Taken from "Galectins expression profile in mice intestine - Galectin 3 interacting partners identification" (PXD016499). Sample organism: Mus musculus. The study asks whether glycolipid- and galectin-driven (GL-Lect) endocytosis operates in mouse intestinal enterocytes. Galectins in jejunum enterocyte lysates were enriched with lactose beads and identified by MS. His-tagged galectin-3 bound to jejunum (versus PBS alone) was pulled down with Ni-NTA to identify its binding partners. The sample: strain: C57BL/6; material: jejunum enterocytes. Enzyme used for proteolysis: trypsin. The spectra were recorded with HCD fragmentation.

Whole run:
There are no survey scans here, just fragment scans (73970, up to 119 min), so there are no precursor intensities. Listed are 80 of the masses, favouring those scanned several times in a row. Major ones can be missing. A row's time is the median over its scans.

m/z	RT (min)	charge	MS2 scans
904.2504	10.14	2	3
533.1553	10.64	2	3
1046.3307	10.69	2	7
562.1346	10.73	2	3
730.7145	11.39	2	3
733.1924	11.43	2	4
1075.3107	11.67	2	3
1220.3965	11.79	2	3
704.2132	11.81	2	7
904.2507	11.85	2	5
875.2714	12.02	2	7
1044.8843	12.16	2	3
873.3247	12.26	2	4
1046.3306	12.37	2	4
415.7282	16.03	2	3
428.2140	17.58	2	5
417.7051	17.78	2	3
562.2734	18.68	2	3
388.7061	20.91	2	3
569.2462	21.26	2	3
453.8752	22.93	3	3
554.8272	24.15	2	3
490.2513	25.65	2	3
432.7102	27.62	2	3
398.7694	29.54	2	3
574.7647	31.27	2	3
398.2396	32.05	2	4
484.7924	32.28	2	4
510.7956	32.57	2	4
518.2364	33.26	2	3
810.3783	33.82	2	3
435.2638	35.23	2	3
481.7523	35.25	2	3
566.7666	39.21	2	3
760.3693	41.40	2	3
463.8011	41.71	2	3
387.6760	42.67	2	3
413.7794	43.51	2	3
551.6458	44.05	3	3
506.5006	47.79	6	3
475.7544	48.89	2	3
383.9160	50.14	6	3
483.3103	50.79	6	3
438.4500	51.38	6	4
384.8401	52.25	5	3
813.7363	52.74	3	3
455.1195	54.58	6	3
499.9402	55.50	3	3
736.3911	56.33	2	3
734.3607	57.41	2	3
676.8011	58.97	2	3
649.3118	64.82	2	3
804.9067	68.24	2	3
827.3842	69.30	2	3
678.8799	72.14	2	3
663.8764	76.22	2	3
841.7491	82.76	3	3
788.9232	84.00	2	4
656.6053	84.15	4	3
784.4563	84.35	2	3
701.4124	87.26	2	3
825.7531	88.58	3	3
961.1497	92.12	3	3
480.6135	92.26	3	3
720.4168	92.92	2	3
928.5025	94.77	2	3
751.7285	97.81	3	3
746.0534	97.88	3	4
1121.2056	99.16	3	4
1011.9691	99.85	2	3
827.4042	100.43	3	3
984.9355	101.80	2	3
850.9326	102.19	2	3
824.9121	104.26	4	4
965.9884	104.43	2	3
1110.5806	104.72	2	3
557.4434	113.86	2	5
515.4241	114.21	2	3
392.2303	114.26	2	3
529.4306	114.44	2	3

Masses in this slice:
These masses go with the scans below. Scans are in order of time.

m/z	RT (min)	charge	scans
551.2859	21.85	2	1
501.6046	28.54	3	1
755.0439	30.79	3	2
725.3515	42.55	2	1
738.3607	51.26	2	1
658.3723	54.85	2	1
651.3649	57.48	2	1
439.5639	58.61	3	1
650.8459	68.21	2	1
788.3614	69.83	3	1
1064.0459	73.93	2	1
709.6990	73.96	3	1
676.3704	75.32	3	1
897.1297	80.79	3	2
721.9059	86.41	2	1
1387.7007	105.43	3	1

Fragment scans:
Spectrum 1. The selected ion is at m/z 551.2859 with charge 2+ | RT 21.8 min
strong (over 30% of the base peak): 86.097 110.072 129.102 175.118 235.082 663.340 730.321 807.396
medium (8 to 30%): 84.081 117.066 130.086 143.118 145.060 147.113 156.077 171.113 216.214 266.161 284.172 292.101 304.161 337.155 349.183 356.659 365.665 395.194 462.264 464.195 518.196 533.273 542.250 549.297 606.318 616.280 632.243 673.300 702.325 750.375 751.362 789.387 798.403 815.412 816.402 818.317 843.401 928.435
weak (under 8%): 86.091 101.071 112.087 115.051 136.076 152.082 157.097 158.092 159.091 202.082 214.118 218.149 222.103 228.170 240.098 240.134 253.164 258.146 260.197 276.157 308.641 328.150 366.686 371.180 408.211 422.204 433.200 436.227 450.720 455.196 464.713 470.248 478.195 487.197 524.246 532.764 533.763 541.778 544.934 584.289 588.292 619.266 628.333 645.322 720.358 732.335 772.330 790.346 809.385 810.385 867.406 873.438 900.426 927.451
Assigned peaks: [(175.118, "y1"), (304.161, "y2"), (433.200, "y3"), (619.266, "y5"), (157.097, "b2"), (214.118, "b3"), (798.403, "b8"), (927.451, "b9"), (158.092, "y1-NH3"), (928.435, "y8-NH3"), (129.102, "a2"), (86.097, "imm(L/I)"), (112.087, "imm(R-NH3)")]
Ranking:
- GVGLRGEEER: firm

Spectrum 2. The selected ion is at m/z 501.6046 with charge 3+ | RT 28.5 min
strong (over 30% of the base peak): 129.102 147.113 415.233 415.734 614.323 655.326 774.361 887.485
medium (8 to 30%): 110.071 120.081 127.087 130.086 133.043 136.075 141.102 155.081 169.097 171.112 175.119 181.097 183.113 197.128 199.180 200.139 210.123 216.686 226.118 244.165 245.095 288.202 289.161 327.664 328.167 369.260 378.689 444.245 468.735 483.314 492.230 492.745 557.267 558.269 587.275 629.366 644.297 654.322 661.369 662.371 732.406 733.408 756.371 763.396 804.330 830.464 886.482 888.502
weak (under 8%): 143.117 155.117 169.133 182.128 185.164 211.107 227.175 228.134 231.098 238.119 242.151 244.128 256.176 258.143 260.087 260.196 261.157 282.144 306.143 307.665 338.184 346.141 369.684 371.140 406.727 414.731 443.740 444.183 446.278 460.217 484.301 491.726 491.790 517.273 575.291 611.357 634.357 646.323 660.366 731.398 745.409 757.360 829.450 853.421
Assigned peaks: [(147.113, "y1"), (260.196, "y2"), (634.357, "y5"), (763.396, "y6"), (256.176, "b2"), (369.260, "b3"), (242.151, "b4++"), (611.357, "b5"), (129.102, "y1-H2O"), (130.086, "y1-NH3"), (120.081, "b2-NH3++"), (492.230, "b8-NH3++")]
Ranking:
- RVLNQEEMDKIK: good

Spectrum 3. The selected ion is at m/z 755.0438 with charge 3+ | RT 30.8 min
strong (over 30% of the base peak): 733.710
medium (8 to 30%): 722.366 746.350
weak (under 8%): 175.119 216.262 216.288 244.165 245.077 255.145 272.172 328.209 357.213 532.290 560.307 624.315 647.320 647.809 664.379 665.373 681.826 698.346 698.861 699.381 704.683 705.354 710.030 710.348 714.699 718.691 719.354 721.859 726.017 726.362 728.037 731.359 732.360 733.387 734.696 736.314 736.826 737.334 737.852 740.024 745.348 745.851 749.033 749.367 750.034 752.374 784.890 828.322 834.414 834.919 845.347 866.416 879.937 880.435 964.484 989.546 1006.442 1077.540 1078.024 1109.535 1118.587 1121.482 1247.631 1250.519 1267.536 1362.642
Assigned peaks: none
Ranking: no confident match

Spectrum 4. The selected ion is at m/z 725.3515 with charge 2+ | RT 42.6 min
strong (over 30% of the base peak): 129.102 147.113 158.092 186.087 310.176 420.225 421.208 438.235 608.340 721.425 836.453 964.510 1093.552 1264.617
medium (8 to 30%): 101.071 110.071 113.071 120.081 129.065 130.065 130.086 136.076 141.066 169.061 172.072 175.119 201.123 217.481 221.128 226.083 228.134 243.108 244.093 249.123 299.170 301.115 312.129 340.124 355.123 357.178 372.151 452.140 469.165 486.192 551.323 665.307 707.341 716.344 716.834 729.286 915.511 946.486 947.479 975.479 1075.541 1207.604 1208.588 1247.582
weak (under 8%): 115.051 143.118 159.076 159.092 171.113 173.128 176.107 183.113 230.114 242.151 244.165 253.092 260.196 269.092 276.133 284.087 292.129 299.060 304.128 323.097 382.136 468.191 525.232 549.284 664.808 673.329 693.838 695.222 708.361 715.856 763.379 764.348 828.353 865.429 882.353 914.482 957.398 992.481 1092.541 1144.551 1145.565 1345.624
Assigned peaks: [(147.113, "y1"), (310.176, "y2"), (438.235, "y3"), (551.323, "y4"), (608.340, "y5"), (721.425, "y6"), (836.453, "y7"), (964.510, "y8"), (1093.552, "y9"), (1207.604, "y10"), (1264.617, "y11"), (186.087, "b2"), (243.108, "b3"), (486.192, "b5"), (729.286, "b7"), (129.102, "y1-H2O"), (130.086, "y1-NH3"), (420.225, "y3-H2O"), (421.208, "y3-NH3"), (947.479, "y8-NH3"), (1075.541, "y9-H2O"), (1247.582, "y11-NH3"), (169.061, "b2-NH3"), (226.083, "b3-NH3"), (340.124, "b4-NH3"), (469.165, "b5-NH3"), (882.353, "b9-NH3"), (158.092, "a2"), (716.344, "prec-H2O++"), (716.834, "prec-NH3++"), (129.065, "internal-AG"), (143.118, "internal-LG-CO"), (171.113, "internal-LG"), (172.072, "internal-GN"), (242.151, "internal-IQ"), (244.093, "internal-NE"), (292.129, "internal-QY"), (299.170, "internal-GIQ"), (301.115, "internal-GNE"), (357.178, "internal-QDL"), (372.151, "internal-NEQ"), (101.071, "imm(Q)"), (136.076, "imm(Y)")]
Ranking:
- NAGNEQDLGIQYK: firm

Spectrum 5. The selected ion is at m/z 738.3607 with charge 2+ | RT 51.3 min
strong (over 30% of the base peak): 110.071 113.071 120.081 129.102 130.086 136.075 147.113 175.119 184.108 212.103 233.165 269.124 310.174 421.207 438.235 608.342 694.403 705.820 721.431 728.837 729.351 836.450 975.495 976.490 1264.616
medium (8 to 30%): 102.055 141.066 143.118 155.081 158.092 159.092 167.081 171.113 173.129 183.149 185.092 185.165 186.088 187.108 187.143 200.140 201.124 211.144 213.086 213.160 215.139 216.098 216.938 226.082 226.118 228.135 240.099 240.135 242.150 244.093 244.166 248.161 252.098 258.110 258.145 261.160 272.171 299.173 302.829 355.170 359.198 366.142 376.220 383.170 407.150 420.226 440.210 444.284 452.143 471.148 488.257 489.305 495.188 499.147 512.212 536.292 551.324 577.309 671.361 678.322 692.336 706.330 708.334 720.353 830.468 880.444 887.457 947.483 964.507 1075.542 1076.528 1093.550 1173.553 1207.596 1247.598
Relative to scan 4, this peptide measures about 26.02 Da heavier. Recurring here: that scan's y4, y5, y6, y7, y8, y9, y10 and y11. Moved by the same mass: that scan's b2 to 212.103, b3 to 269.124, b5 to 512.212.
Assigned peaks: [(147.113, "y1"), (310.174, "y2"), (438.235, "y3"), (551.324, "y4"), (608.342, "y5"), (721.431, "y6"), (836.450, "y7"), (964.507, "y8"), (1093.550, "y9"), (1207.596, "y10"), (1264.616, "y11"), (141.066, "b1"), (212.103, "b2"), (269.124, "b3"), (383.170, "b4"), (512.212, "b5"), (129.102, "y1-H2O"), (130.086, "y1-NH3"), (420.226, "y3-H2O"), (421.207, "y3-NH3"), (947.483, "y8-NH3"), (1075.542, "y9-H2O"), (1076.528, "y9-NH3"), (1247.598, "y11-NH3"), (252.098, "b3-NH3"), (366.142, "b4-NH3"), (495.188, "b5-NH3"), (113.071, "a1"), (184.108, "a2"), (355.170, "a4"), (729.351, "prec-H2O++"), (143.118, "internal-LG-CO"), (171.113, "internal-LG"), (216.098, "internal-NE-CO"), (226.082, "internal-NE-H2O"), (240.099, "internal-EQ-H2O"), (242.150, "internal-IQ"), (244.093, "internal-NE"), (258.110, "internal-EQ"), (299.173, "internal-GIQ"), (102.055, "imm(E)"), (136.075, "imm(Y)")]
Ranking:
- [+26.0157]-NAGNEQDLGIQYK: good

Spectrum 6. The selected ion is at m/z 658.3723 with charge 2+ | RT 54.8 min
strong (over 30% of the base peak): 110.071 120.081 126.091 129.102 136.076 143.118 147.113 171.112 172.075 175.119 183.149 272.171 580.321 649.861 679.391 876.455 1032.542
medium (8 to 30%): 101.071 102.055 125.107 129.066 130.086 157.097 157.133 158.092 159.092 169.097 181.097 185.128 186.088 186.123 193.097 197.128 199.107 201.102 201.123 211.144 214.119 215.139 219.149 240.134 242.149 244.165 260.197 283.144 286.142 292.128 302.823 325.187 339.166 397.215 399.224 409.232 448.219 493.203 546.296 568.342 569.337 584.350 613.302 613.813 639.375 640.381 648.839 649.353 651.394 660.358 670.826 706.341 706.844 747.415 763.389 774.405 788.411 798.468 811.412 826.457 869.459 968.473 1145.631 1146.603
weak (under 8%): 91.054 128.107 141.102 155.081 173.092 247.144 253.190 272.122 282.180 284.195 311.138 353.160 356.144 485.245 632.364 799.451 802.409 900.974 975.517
Assigned peaks: [(175.119, "y1"), (584.350, "y6"), (747.415, "y7"), (876.455, "y8"), (975.517, "y9"), (1032.542, "y10"), (1145.631, "y11"), (171.112, "b1"), (284.195, "b2"), (158.092, "y1-NH3"), (143.118, "a1"), (649.861, "prec-NH3++"), (240.134, "internal-PAA"), (286.142, "internal-GVE"), (399.224, "internal-LGVE"), (102.055, "imm(E)"), (136.076, "imm(Y)")]
Ranking:
- [+42.0106]-KLGVEYGPAAIR: fair
- K[+42.0106]LGVEYGPAAIR: speculative

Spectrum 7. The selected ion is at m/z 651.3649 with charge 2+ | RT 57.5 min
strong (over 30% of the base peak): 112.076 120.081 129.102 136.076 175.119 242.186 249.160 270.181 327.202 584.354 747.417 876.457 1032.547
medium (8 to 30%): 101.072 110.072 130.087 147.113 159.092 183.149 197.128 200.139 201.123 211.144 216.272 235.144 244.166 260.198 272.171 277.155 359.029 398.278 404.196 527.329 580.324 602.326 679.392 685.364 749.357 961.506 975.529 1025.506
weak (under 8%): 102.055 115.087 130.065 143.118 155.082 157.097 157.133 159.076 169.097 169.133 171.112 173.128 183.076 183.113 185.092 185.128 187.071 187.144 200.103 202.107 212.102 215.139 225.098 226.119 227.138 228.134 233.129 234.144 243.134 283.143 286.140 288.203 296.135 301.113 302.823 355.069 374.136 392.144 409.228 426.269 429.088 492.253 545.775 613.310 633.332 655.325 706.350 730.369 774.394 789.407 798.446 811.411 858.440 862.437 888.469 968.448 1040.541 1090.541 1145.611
Assigned peaks: [(175.119, "y1"), (288.203, "y2"), (527.329, "y5"), (584.354, "y6"), (747.417, "y7"), (876.457, "y8"), (975.529, "y9"), (1032.547, "y10"), (270.181, "b2"), (327.202, "b3"), (426.269, "b4"), (858.440, "y8-H2O"), (129.102, "a1"), (242.186, "a2"), (398.278, "a4"), (143.118, "internal-LG-CO"), (155.082, "internal-GP"), (157.097, "internal-GV"), (157.133, "internal-AI-CO"), (169.097, "internal-PA"), (171.112, "internal-LG"), (185.128, "internal-AI"), (226.119, "internal-GPA"), (286.140, "internal-GVE"), (102.055, "imm(E)"), (136.076, "imm(Y)")]
Ranking:
- K[+27.9949]LGVEYGPAAIR: good

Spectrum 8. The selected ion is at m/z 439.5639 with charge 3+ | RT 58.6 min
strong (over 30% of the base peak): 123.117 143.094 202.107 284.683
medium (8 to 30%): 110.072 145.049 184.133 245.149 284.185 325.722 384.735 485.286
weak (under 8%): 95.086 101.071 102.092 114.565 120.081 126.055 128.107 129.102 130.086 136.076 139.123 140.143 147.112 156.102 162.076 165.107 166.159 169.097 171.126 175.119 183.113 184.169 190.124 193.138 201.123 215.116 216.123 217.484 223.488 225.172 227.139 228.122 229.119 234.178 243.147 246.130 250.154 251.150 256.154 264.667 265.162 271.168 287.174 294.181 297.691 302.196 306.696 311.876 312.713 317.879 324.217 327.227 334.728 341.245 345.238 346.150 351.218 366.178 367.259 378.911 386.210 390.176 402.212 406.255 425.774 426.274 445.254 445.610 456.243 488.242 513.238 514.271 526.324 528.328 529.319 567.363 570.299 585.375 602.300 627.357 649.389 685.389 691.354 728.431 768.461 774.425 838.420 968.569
Assigned peaks: [(175.119, "y1"), (691.354, "y5"), (838.420, "y6"), (488.242, "y7++"), (602.300, "y9++"), (229.119, "b2"), (514.271, "y4-CH4SO"), (627.357, "y5-CH4SO"), (774.425, "y6-CH4SO"), (456.243, "y7-CH4SO++"), (570.299, "y9-CH4SO++"), (201.123, "a2"), (101.071, "imm(Q)"), (110.072, "imm(H)"), (120.081, "imm(F)")]
Ranking:
- IDLHFLQQM[+15.9949]R: good

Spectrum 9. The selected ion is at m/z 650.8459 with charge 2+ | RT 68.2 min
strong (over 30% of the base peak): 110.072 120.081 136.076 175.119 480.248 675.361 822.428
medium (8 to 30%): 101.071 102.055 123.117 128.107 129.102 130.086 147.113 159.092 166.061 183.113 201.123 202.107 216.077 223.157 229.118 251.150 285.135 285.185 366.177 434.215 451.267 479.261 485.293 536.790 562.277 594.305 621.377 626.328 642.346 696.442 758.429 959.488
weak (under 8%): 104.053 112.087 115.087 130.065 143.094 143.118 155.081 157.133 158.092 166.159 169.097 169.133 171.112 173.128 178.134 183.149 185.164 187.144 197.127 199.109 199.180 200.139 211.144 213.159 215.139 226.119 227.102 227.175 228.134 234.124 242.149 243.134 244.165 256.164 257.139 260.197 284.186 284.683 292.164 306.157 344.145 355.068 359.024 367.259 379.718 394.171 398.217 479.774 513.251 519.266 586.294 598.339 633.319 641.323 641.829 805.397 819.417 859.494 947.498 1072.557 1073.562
Relative to scan 8, this peptide measures about 15.99 Da lighter. The peaks in common include that scan's b2 and y1. Moved by the same mass, divided by the ion's charge: that scan's y5 to 675.361, y6 to 822.428, y7++ to 480.248, y9++ to 594.305.
Assigned peaks: [(175.119, "y1"), (306.157, "y2"), (434.215, "y3"), (562.277, "y4"), (675.361, "y5"), (822.428, "y6"), (959.488, "y7"), (480.248, "y7++"), (536.790, "y8++"), (594.305, "y9++"), (229.118, "b2"), (479.261, "b4"), (626.328, "b5"), (158.092, "y1-NH3"), (805.397, "y6-NH3"), (201.123, "a2"), (451.267, "a4"), (598.339, "a5"), (223.157, "internal-LH-CO"), (242.149, "internal-LQ"), (251.150, "internal-LH"), (257.139, "internal-HF-CO"), (285.135, "internal-HF"), (366.177, "internal-DLH"), (398.217, "internal-LHF"), (101.071, "imm(Q)"), (104.053, "imm(M)"), (110.072, "imm(H)"), (112.087, "imm(R-NH3)"), (120.081, "imm(F)")]
Ranking:
- IDLHFLQQMR: firm

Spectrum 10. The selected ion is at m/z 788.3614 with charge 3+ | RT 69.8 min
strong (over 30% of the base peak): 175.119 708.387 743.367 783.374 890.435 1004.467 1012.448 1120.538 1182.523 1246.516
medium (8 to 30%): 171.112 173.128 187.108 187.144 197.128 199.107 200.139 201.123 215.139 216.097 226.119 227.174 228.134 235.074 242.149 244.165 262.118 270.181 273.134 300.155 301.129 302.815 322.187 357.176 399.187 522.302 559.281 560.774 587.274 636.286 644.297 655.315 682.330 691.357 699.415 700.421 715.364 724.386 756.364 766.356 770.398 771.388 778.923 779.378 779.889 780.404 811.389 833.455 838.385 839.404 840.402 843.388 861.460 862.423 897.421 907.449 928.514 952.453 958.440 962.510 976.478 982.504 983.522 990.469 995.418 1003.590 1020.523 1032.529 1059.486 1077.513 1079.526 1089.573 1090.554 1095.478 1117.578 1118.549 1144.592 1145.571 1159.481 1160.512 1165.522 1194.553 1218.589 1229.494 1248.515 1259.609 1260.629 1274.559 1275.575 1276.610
Assigned peaks: [(175.119, "y1"), (322.187, "y2"), (522.302, "y4"), (682.330, "y5"), (783.374, "y6"), (897.421, "y7"), (1012.448, "y8"), (1159.481, "y9"), (1246.516, "y10"), (187.108, "b2"), (587.274, "b5"), (644.297, "b6"), (743.367, "b7"), (890.435, "b8"), (1004.467, "b9"), (559.281, "b10++"), (766.356, "y6-NH3"), (995.418, "y8-NH3"), (1095.478, "y9-CH4SO"), (1182.523, "y10-CH4SO"), (1229.494, "y10-NH3"), (976.478, "a9")]
Ranking:
- SVREDGVFNISM[+15.9949]DNTC[+57.0215]SLFR: firm

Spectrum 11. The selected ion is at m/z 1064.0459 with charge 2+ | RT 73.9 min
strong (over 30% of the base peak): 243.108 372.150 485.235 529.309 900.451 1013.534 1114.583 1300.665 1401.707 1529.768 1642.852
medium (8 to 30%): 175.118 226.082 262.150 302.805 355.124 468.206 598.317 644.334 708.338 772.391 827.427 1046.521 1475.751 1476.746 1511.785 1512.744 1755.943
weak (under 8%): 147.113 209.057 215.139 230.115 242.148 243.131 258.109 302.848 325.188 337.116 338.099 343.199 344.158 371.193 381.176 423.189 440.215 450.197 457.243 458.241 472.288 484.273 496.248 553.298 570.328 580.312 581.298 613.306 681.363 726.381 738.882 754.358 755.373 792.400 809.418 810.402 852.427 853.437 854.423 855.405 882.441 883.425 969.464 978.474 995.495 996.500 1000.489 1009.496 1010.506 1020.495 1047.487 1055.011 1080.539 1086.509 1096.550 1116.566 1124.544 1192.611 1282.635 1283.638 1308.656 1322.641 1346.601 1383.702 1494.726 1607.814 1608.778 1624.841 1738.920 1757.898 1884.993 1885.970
Assigned peaks: [(175.118, "y1"), (262.150, "y2"), (472.288, "y4"), (529.309, "y5"), (644.334, "y6"), (772.391, "y7"), (900.451, "y8"), (1013.534, "y9"), (1114.583, "y10"), (1300.665, "y11"), (1401.707, "y12"), (1529.768, "y13"), (1642.852, "y14"), (1755.943, "y15"), (1884.993, "y16"), (243.108, "b2"), (372.150, "b3"), (485.235, "b4"), (598.317, "b5"), (726.381, "b6"), (827.427, "b7"), (755.373, "y7-NH3"), (882.441, "y8-H2O"), (883.425, "y8-NH3"), (996.500, "y9-NH3"), (1283.638, "y11-NH3"), (1383.702, "y12-H2O"), (1512.744, "y13-NH3"), (1624.841, "y14-H2O"), (1738.920, "y15-NH3"), (226.082, "b2-NH3"), (355.124, "b3-NH3"), (468.206, "b4-NH3"), (580.312, "b5-H2O"), (581.298, "b5-NH3"), (809.418, "b7-H2O"), (810.402, "b7-NH3"), (995.495, "b8-H2O"), (1096.550, "b9-H2O"), (344.158, "a3"), (457.243, "a4"), (215.139, "internal-TI"), (230.115, "internal-QT"), (242.148, "internal-LQ"), (243.131, "internal-EI"), (258.109, "internal-QE"), (325.188, "internal-LQT-H2O"), (343.199, "internal-LQT"), (371.193, "internal-QEI"), (484.273, "internal-QEIL")]
Ranking:
- NQEILQTWTIQQDGPISR: firm

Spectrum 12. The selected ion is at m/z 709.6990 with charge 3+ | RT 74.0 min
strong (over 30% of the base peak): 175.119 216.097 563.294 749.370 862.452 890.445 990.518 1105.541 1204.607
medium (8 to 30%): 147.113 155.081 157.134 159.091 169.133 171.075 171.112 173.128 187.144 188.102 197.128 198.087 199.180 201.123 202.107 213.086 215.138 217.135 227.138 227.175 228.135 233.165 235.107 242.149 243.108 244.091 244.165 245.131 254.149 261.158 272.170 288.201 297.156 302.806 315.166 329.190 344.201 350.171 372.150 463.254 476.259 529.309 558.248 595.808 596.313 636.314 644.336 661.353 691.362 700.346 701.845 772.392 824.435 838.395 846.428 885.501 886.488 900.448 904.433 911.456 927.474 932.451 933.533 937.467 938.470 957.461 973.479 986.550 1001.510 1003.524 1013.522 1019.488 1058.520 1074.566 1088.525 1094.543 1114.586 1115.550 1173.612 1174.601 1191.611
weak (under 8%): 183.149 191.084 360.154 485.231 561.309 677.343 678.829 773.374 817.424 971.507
Same neutral mass as scan 11, at another charge and at about the same time. Recurring here: that scan's b3, b4, y1, y5, y6, y7, y8 and y10.
Assigned peaks: [(175.119, "y1"), (529.309, "y5"), (644.336, "y6"), (772.392, "y7"), (900.448, "y8"), (1114.586, "y10"), (243.108, "b2"), (372.150, "b3"), (485.231, "b4"), (228.135, "y4-NH3++"), (159.091, "imm(W)")]
Ranking:
- NQEILQTWTIQQDGPISR: good
Likely also present: IMVALGEEDLSIK (2+, m/z 709.38): y1 147.113, b2 245.131, b3 344.201, y8 890.445, y9 1003.524, y10 1074.566

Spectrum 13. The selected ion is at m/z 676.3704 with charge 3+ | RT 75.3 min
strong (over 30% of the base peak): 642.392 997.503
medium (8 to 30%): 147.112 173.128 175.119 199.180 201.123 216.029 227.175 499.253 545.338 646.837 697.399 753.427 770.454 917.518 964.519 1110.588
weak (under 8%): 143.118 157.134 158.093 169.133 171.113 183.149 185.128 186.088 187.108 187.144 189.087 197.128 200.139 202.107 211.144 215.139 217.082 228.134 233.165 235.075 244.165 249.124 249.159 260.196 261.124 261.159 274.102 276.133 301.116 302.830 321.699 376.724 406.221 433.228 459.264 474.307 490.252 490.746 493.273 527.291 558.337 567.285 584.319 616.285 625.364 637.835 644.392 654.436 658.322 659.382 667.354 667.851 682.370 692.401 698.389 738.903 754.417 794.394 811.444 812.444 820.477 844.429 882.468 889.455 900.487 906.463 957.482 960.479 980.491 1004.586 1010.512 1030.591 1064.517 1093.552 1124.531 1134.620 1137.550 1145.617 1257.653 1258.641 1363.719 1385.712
Assigned peaks: [(175.119, "y1"), (474.307, "y4"), (545.338, "y5"), (642.392, "y6"), (321.699, "y6++"), (770.454, "y7"), (917.518, "y8"), (459.264, "y8++"), (1030.591, "y9"), (1145.617, "y10"), (527.291, "b4"), (584.319, "b5"), (697.399, "b6"), (811.444, "b7"), (406.221, "b7++"), (882.468, "b8"), (997.503, "b9"), (499.253, "b9++"), (1110.588, "b10"), (1257.653, "b11"), (1385.712, "b12"), (158.093, "y1-NH3"), (625.364, "y6-NH3"), (753.427, "y7-NH3"), (376.724, "y7-H2O++"), (900.487, "y8-NH3"), (567.285, "b5-NH3"), (433.228, "b8-NH3++"), (980.491, "b9-NH3"), (490.252, "b9-H2O++"), (490.746, "b9-NH3++"), (1093.552, "b10-NH3"), (143.118, "internal-LG-CO"), (171.113, "internal-LG"), (173.128, "internal-SL-CO"), (186.088, "internal-NA"), (200.139, "internal-LN-CO"), (201.123, "internal-SL"), (228.134, "internal-LN"), (233.165, "internal-LF-CO"), (261.159, "internal-LF"), (276.133, "internal-FQ"), (812.444, "b7 isotope")]
Ranking:
- QRELGLNADLFQPASLVR: firm

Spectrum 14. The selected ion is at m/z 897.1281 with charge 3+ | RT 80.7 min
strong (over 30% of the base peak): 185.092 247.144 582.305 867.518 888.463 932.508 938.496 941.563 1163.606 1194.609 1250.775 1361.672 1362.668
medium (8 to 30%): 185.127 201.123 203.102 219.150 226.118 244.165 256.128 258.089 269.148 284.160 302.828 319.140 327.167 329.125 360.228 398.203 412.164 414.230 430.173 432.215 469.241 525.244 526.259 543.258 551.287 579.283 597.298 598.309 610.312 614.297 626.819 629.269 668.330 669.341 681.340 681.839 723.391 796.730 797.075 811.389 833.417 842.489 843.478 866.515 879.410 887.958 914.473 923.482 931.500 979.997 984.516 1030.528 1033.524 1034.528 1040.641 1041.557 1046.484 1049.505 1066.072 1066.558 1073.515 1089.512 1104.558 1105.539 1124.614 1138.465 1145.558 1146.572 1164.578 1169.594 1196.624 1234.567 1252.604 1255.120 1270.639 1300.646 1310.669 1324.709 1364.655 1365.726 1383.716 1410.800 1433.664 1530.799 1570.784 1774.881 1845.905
Assigned peaks: [(244.165, "y2"), (842.489, "y7"), (941.563, "y8"), (1040.641, "y9"), (1250.775, "y11"), (1410.800, "y12"), (887.958, "y15++"), (923.482, "y16++"), (1030.528, "y18++"), (1066.072, "y19++"), (1194.609, "y21++"), (203.102, "b2"), (914.473, "y16-H2O++"), (185.092, "b2-H2O"), (284.160, "b3-H2O"), (888.463, "y15++ isotope")]
Ranking:
- TTVPC[+57.0215]ATIAGFC[+57.0215]C[+57.0215]PLVVTMRPIPK: firm

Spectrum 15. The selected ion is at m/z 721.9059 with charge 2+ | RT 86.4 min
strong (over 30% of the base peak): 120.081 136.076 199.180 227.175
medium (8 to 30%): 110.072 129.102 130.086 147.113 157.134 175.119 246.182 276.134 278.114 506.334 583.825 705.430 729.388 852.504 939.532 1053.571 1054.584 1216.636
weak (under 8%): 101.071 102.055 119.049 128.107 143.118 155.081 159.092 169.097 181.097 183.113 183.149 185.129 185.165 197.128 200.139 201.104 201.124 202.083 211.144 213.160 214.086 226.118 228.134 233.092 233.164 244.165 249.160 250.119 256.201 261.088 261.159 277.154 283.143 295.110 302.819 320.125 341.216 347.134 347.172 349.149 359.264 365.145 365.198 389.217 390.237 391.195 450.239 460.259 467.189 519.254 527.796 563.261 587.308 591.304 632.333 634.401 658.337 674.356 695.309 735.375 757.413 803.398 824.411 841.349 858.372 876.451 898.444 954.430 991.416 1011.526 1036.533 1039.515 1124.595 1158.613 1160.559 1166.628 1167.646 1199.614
Assigned peaks: [(147.113, "y1"), (246.182, "y2"), (359.264, "y3"), (506.334, "y4"), (634.401, "y5"), (705.430, "y6"), (852.504, "y7"), (939.532, "y8"), (1053.571, "y9"), (1216.636, "y10"), (227.175, "b2"), (390.237, "b3"), (591.304, "b5"), (129.102, "y1-H2O"), (130.086, "y1-NH3"), (1036.533, "y9-NH3"), (1199.614, "y10-NH3"), (199.180, "a2"), (185.165, "internal-LV-CO"), (202.083, "internal-NS"), (213.160, "internal-LV"), (233.164, "internal-FL-CO"), (249.160, "internal-IY-CO"), (250.119, "internal-YN-CO"), (261.159, "internal-FL"), (276.134, "internal-QF"), (277.154, "internal-IY"), (278.114, "internal-YN"), (347.134, "internal-YNS-H2O"), (347.172, "internal-FAQ"), (349.149, "internal-NSF"), (365.145, "internal-YNS"), (389.217, "internal-QFL"), (391.195, "internal-IYN"), (460.259, "internal-AQFL"), (101.071, "imm(Q)"), (120.081, "imm(F)"), (136.076, "imm(Y)")]
Ranking:
- LIYNSFAQFLVK: firm

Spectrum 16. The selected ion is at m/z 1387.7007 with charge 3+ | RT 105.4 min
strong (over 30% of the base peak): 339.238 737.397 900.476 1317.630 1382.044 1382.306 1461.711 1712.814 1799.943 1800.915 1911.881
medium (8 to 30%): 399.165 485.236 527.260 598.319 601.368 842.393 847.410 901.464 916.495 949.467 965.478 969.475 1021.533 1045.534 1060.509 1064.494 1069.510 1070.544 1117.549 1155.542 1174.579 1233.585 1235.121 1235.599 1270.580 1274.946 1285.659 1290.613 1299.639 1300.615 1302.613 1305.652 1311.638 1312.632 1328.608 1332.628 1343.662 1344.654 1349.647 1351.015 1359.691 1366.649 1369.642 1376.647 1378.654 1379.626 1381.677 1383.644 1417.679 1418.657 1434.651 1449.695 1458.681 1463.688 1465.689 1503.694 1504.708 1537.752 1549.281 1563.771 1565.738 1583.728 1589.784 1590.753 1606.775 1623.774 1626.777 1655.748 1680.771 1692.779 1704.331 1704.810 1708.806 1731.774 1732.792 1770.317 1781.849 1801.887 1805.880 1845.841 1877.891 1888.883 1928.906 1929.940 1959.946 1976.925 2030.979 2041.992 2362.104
Assigned peaks: [(601.368, "y5"), (916.495, "y8"), (1045.534, "y9"), (1174.579, "y10"), (1461.711, "y13"), (1589.784, "y14"), (1799.943, "y16"), (900.476, "y16++"), (1021.533, "y18++"), (1235.121, "y22++"), (1299.639, "y23++"), (1549.281, "y28++"), (1606.775, "y29++"), (1712.814, "y31++"), (1770.317, "y32++"), (1911.881, "y34++"), (1274.946, "y34+++"), (1317.630, "y35+++"), (339.238, "b3"), (737.397, "b6"), (949.467, "b8"), (1064.494, "b9"), (1563.771, "b14"), (1692.779, "b15"), (1805.880, "b16"), (1060.509, "b19++"), (2362.104, "b21"), (1070.544, "y19-NH3++"), (1704.331, "y31-NH3++"), (1117.549, "b10-H2O"), (1928.906, "b35-NH3++"), (1381.677, "prec-H2O+++"), (1382.044, "prec-NH3+++"), (399.165, "internal-PWD")]
Ranking:
- LPKPWDPDDAETVVELAQDLEPLKGTEEESLDEALLR: good

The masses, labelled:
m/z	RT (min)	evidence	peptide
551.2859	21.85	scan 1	GVGLRGEEER
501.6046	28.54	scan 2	RVLNQEEMDKIK
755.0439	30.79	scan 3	unknown
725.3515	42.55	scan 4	NAGNEQDLGIQYK
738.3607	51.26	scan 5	[+26.0157]-NAGNEQDLGIQYK
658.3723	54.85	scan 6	[+42.0106]-KLGVEYGPAAIR (site uncertain)
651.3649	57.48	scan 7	K[+27.9949]LGVEYGPAAIR
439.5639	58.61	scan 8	IDLHFLQQM[+15.9949]R
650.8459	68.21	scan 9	IDLHFLQQMR
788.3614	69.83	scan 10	SVREDGVFNISM[+15.9949]DNTC[+57.0215]SLFR
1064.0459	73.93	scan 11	NQEILQTWTIQQDGPISR
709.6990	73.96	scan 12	NQEILQTWTIQQDGPISR
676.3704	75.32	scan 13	QRELGLNADLFQPASLVR
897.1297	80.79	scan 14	TTVPC[+57.0215]ATIAGFC[+57.0215]C[+57.0215]PLVVTMRPIPK
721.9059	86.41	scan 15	LIYNSFAQFLVK
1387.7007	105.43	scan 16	LPKPWDPDDAETVVELAQDLEPLKGTEEESLDEALLR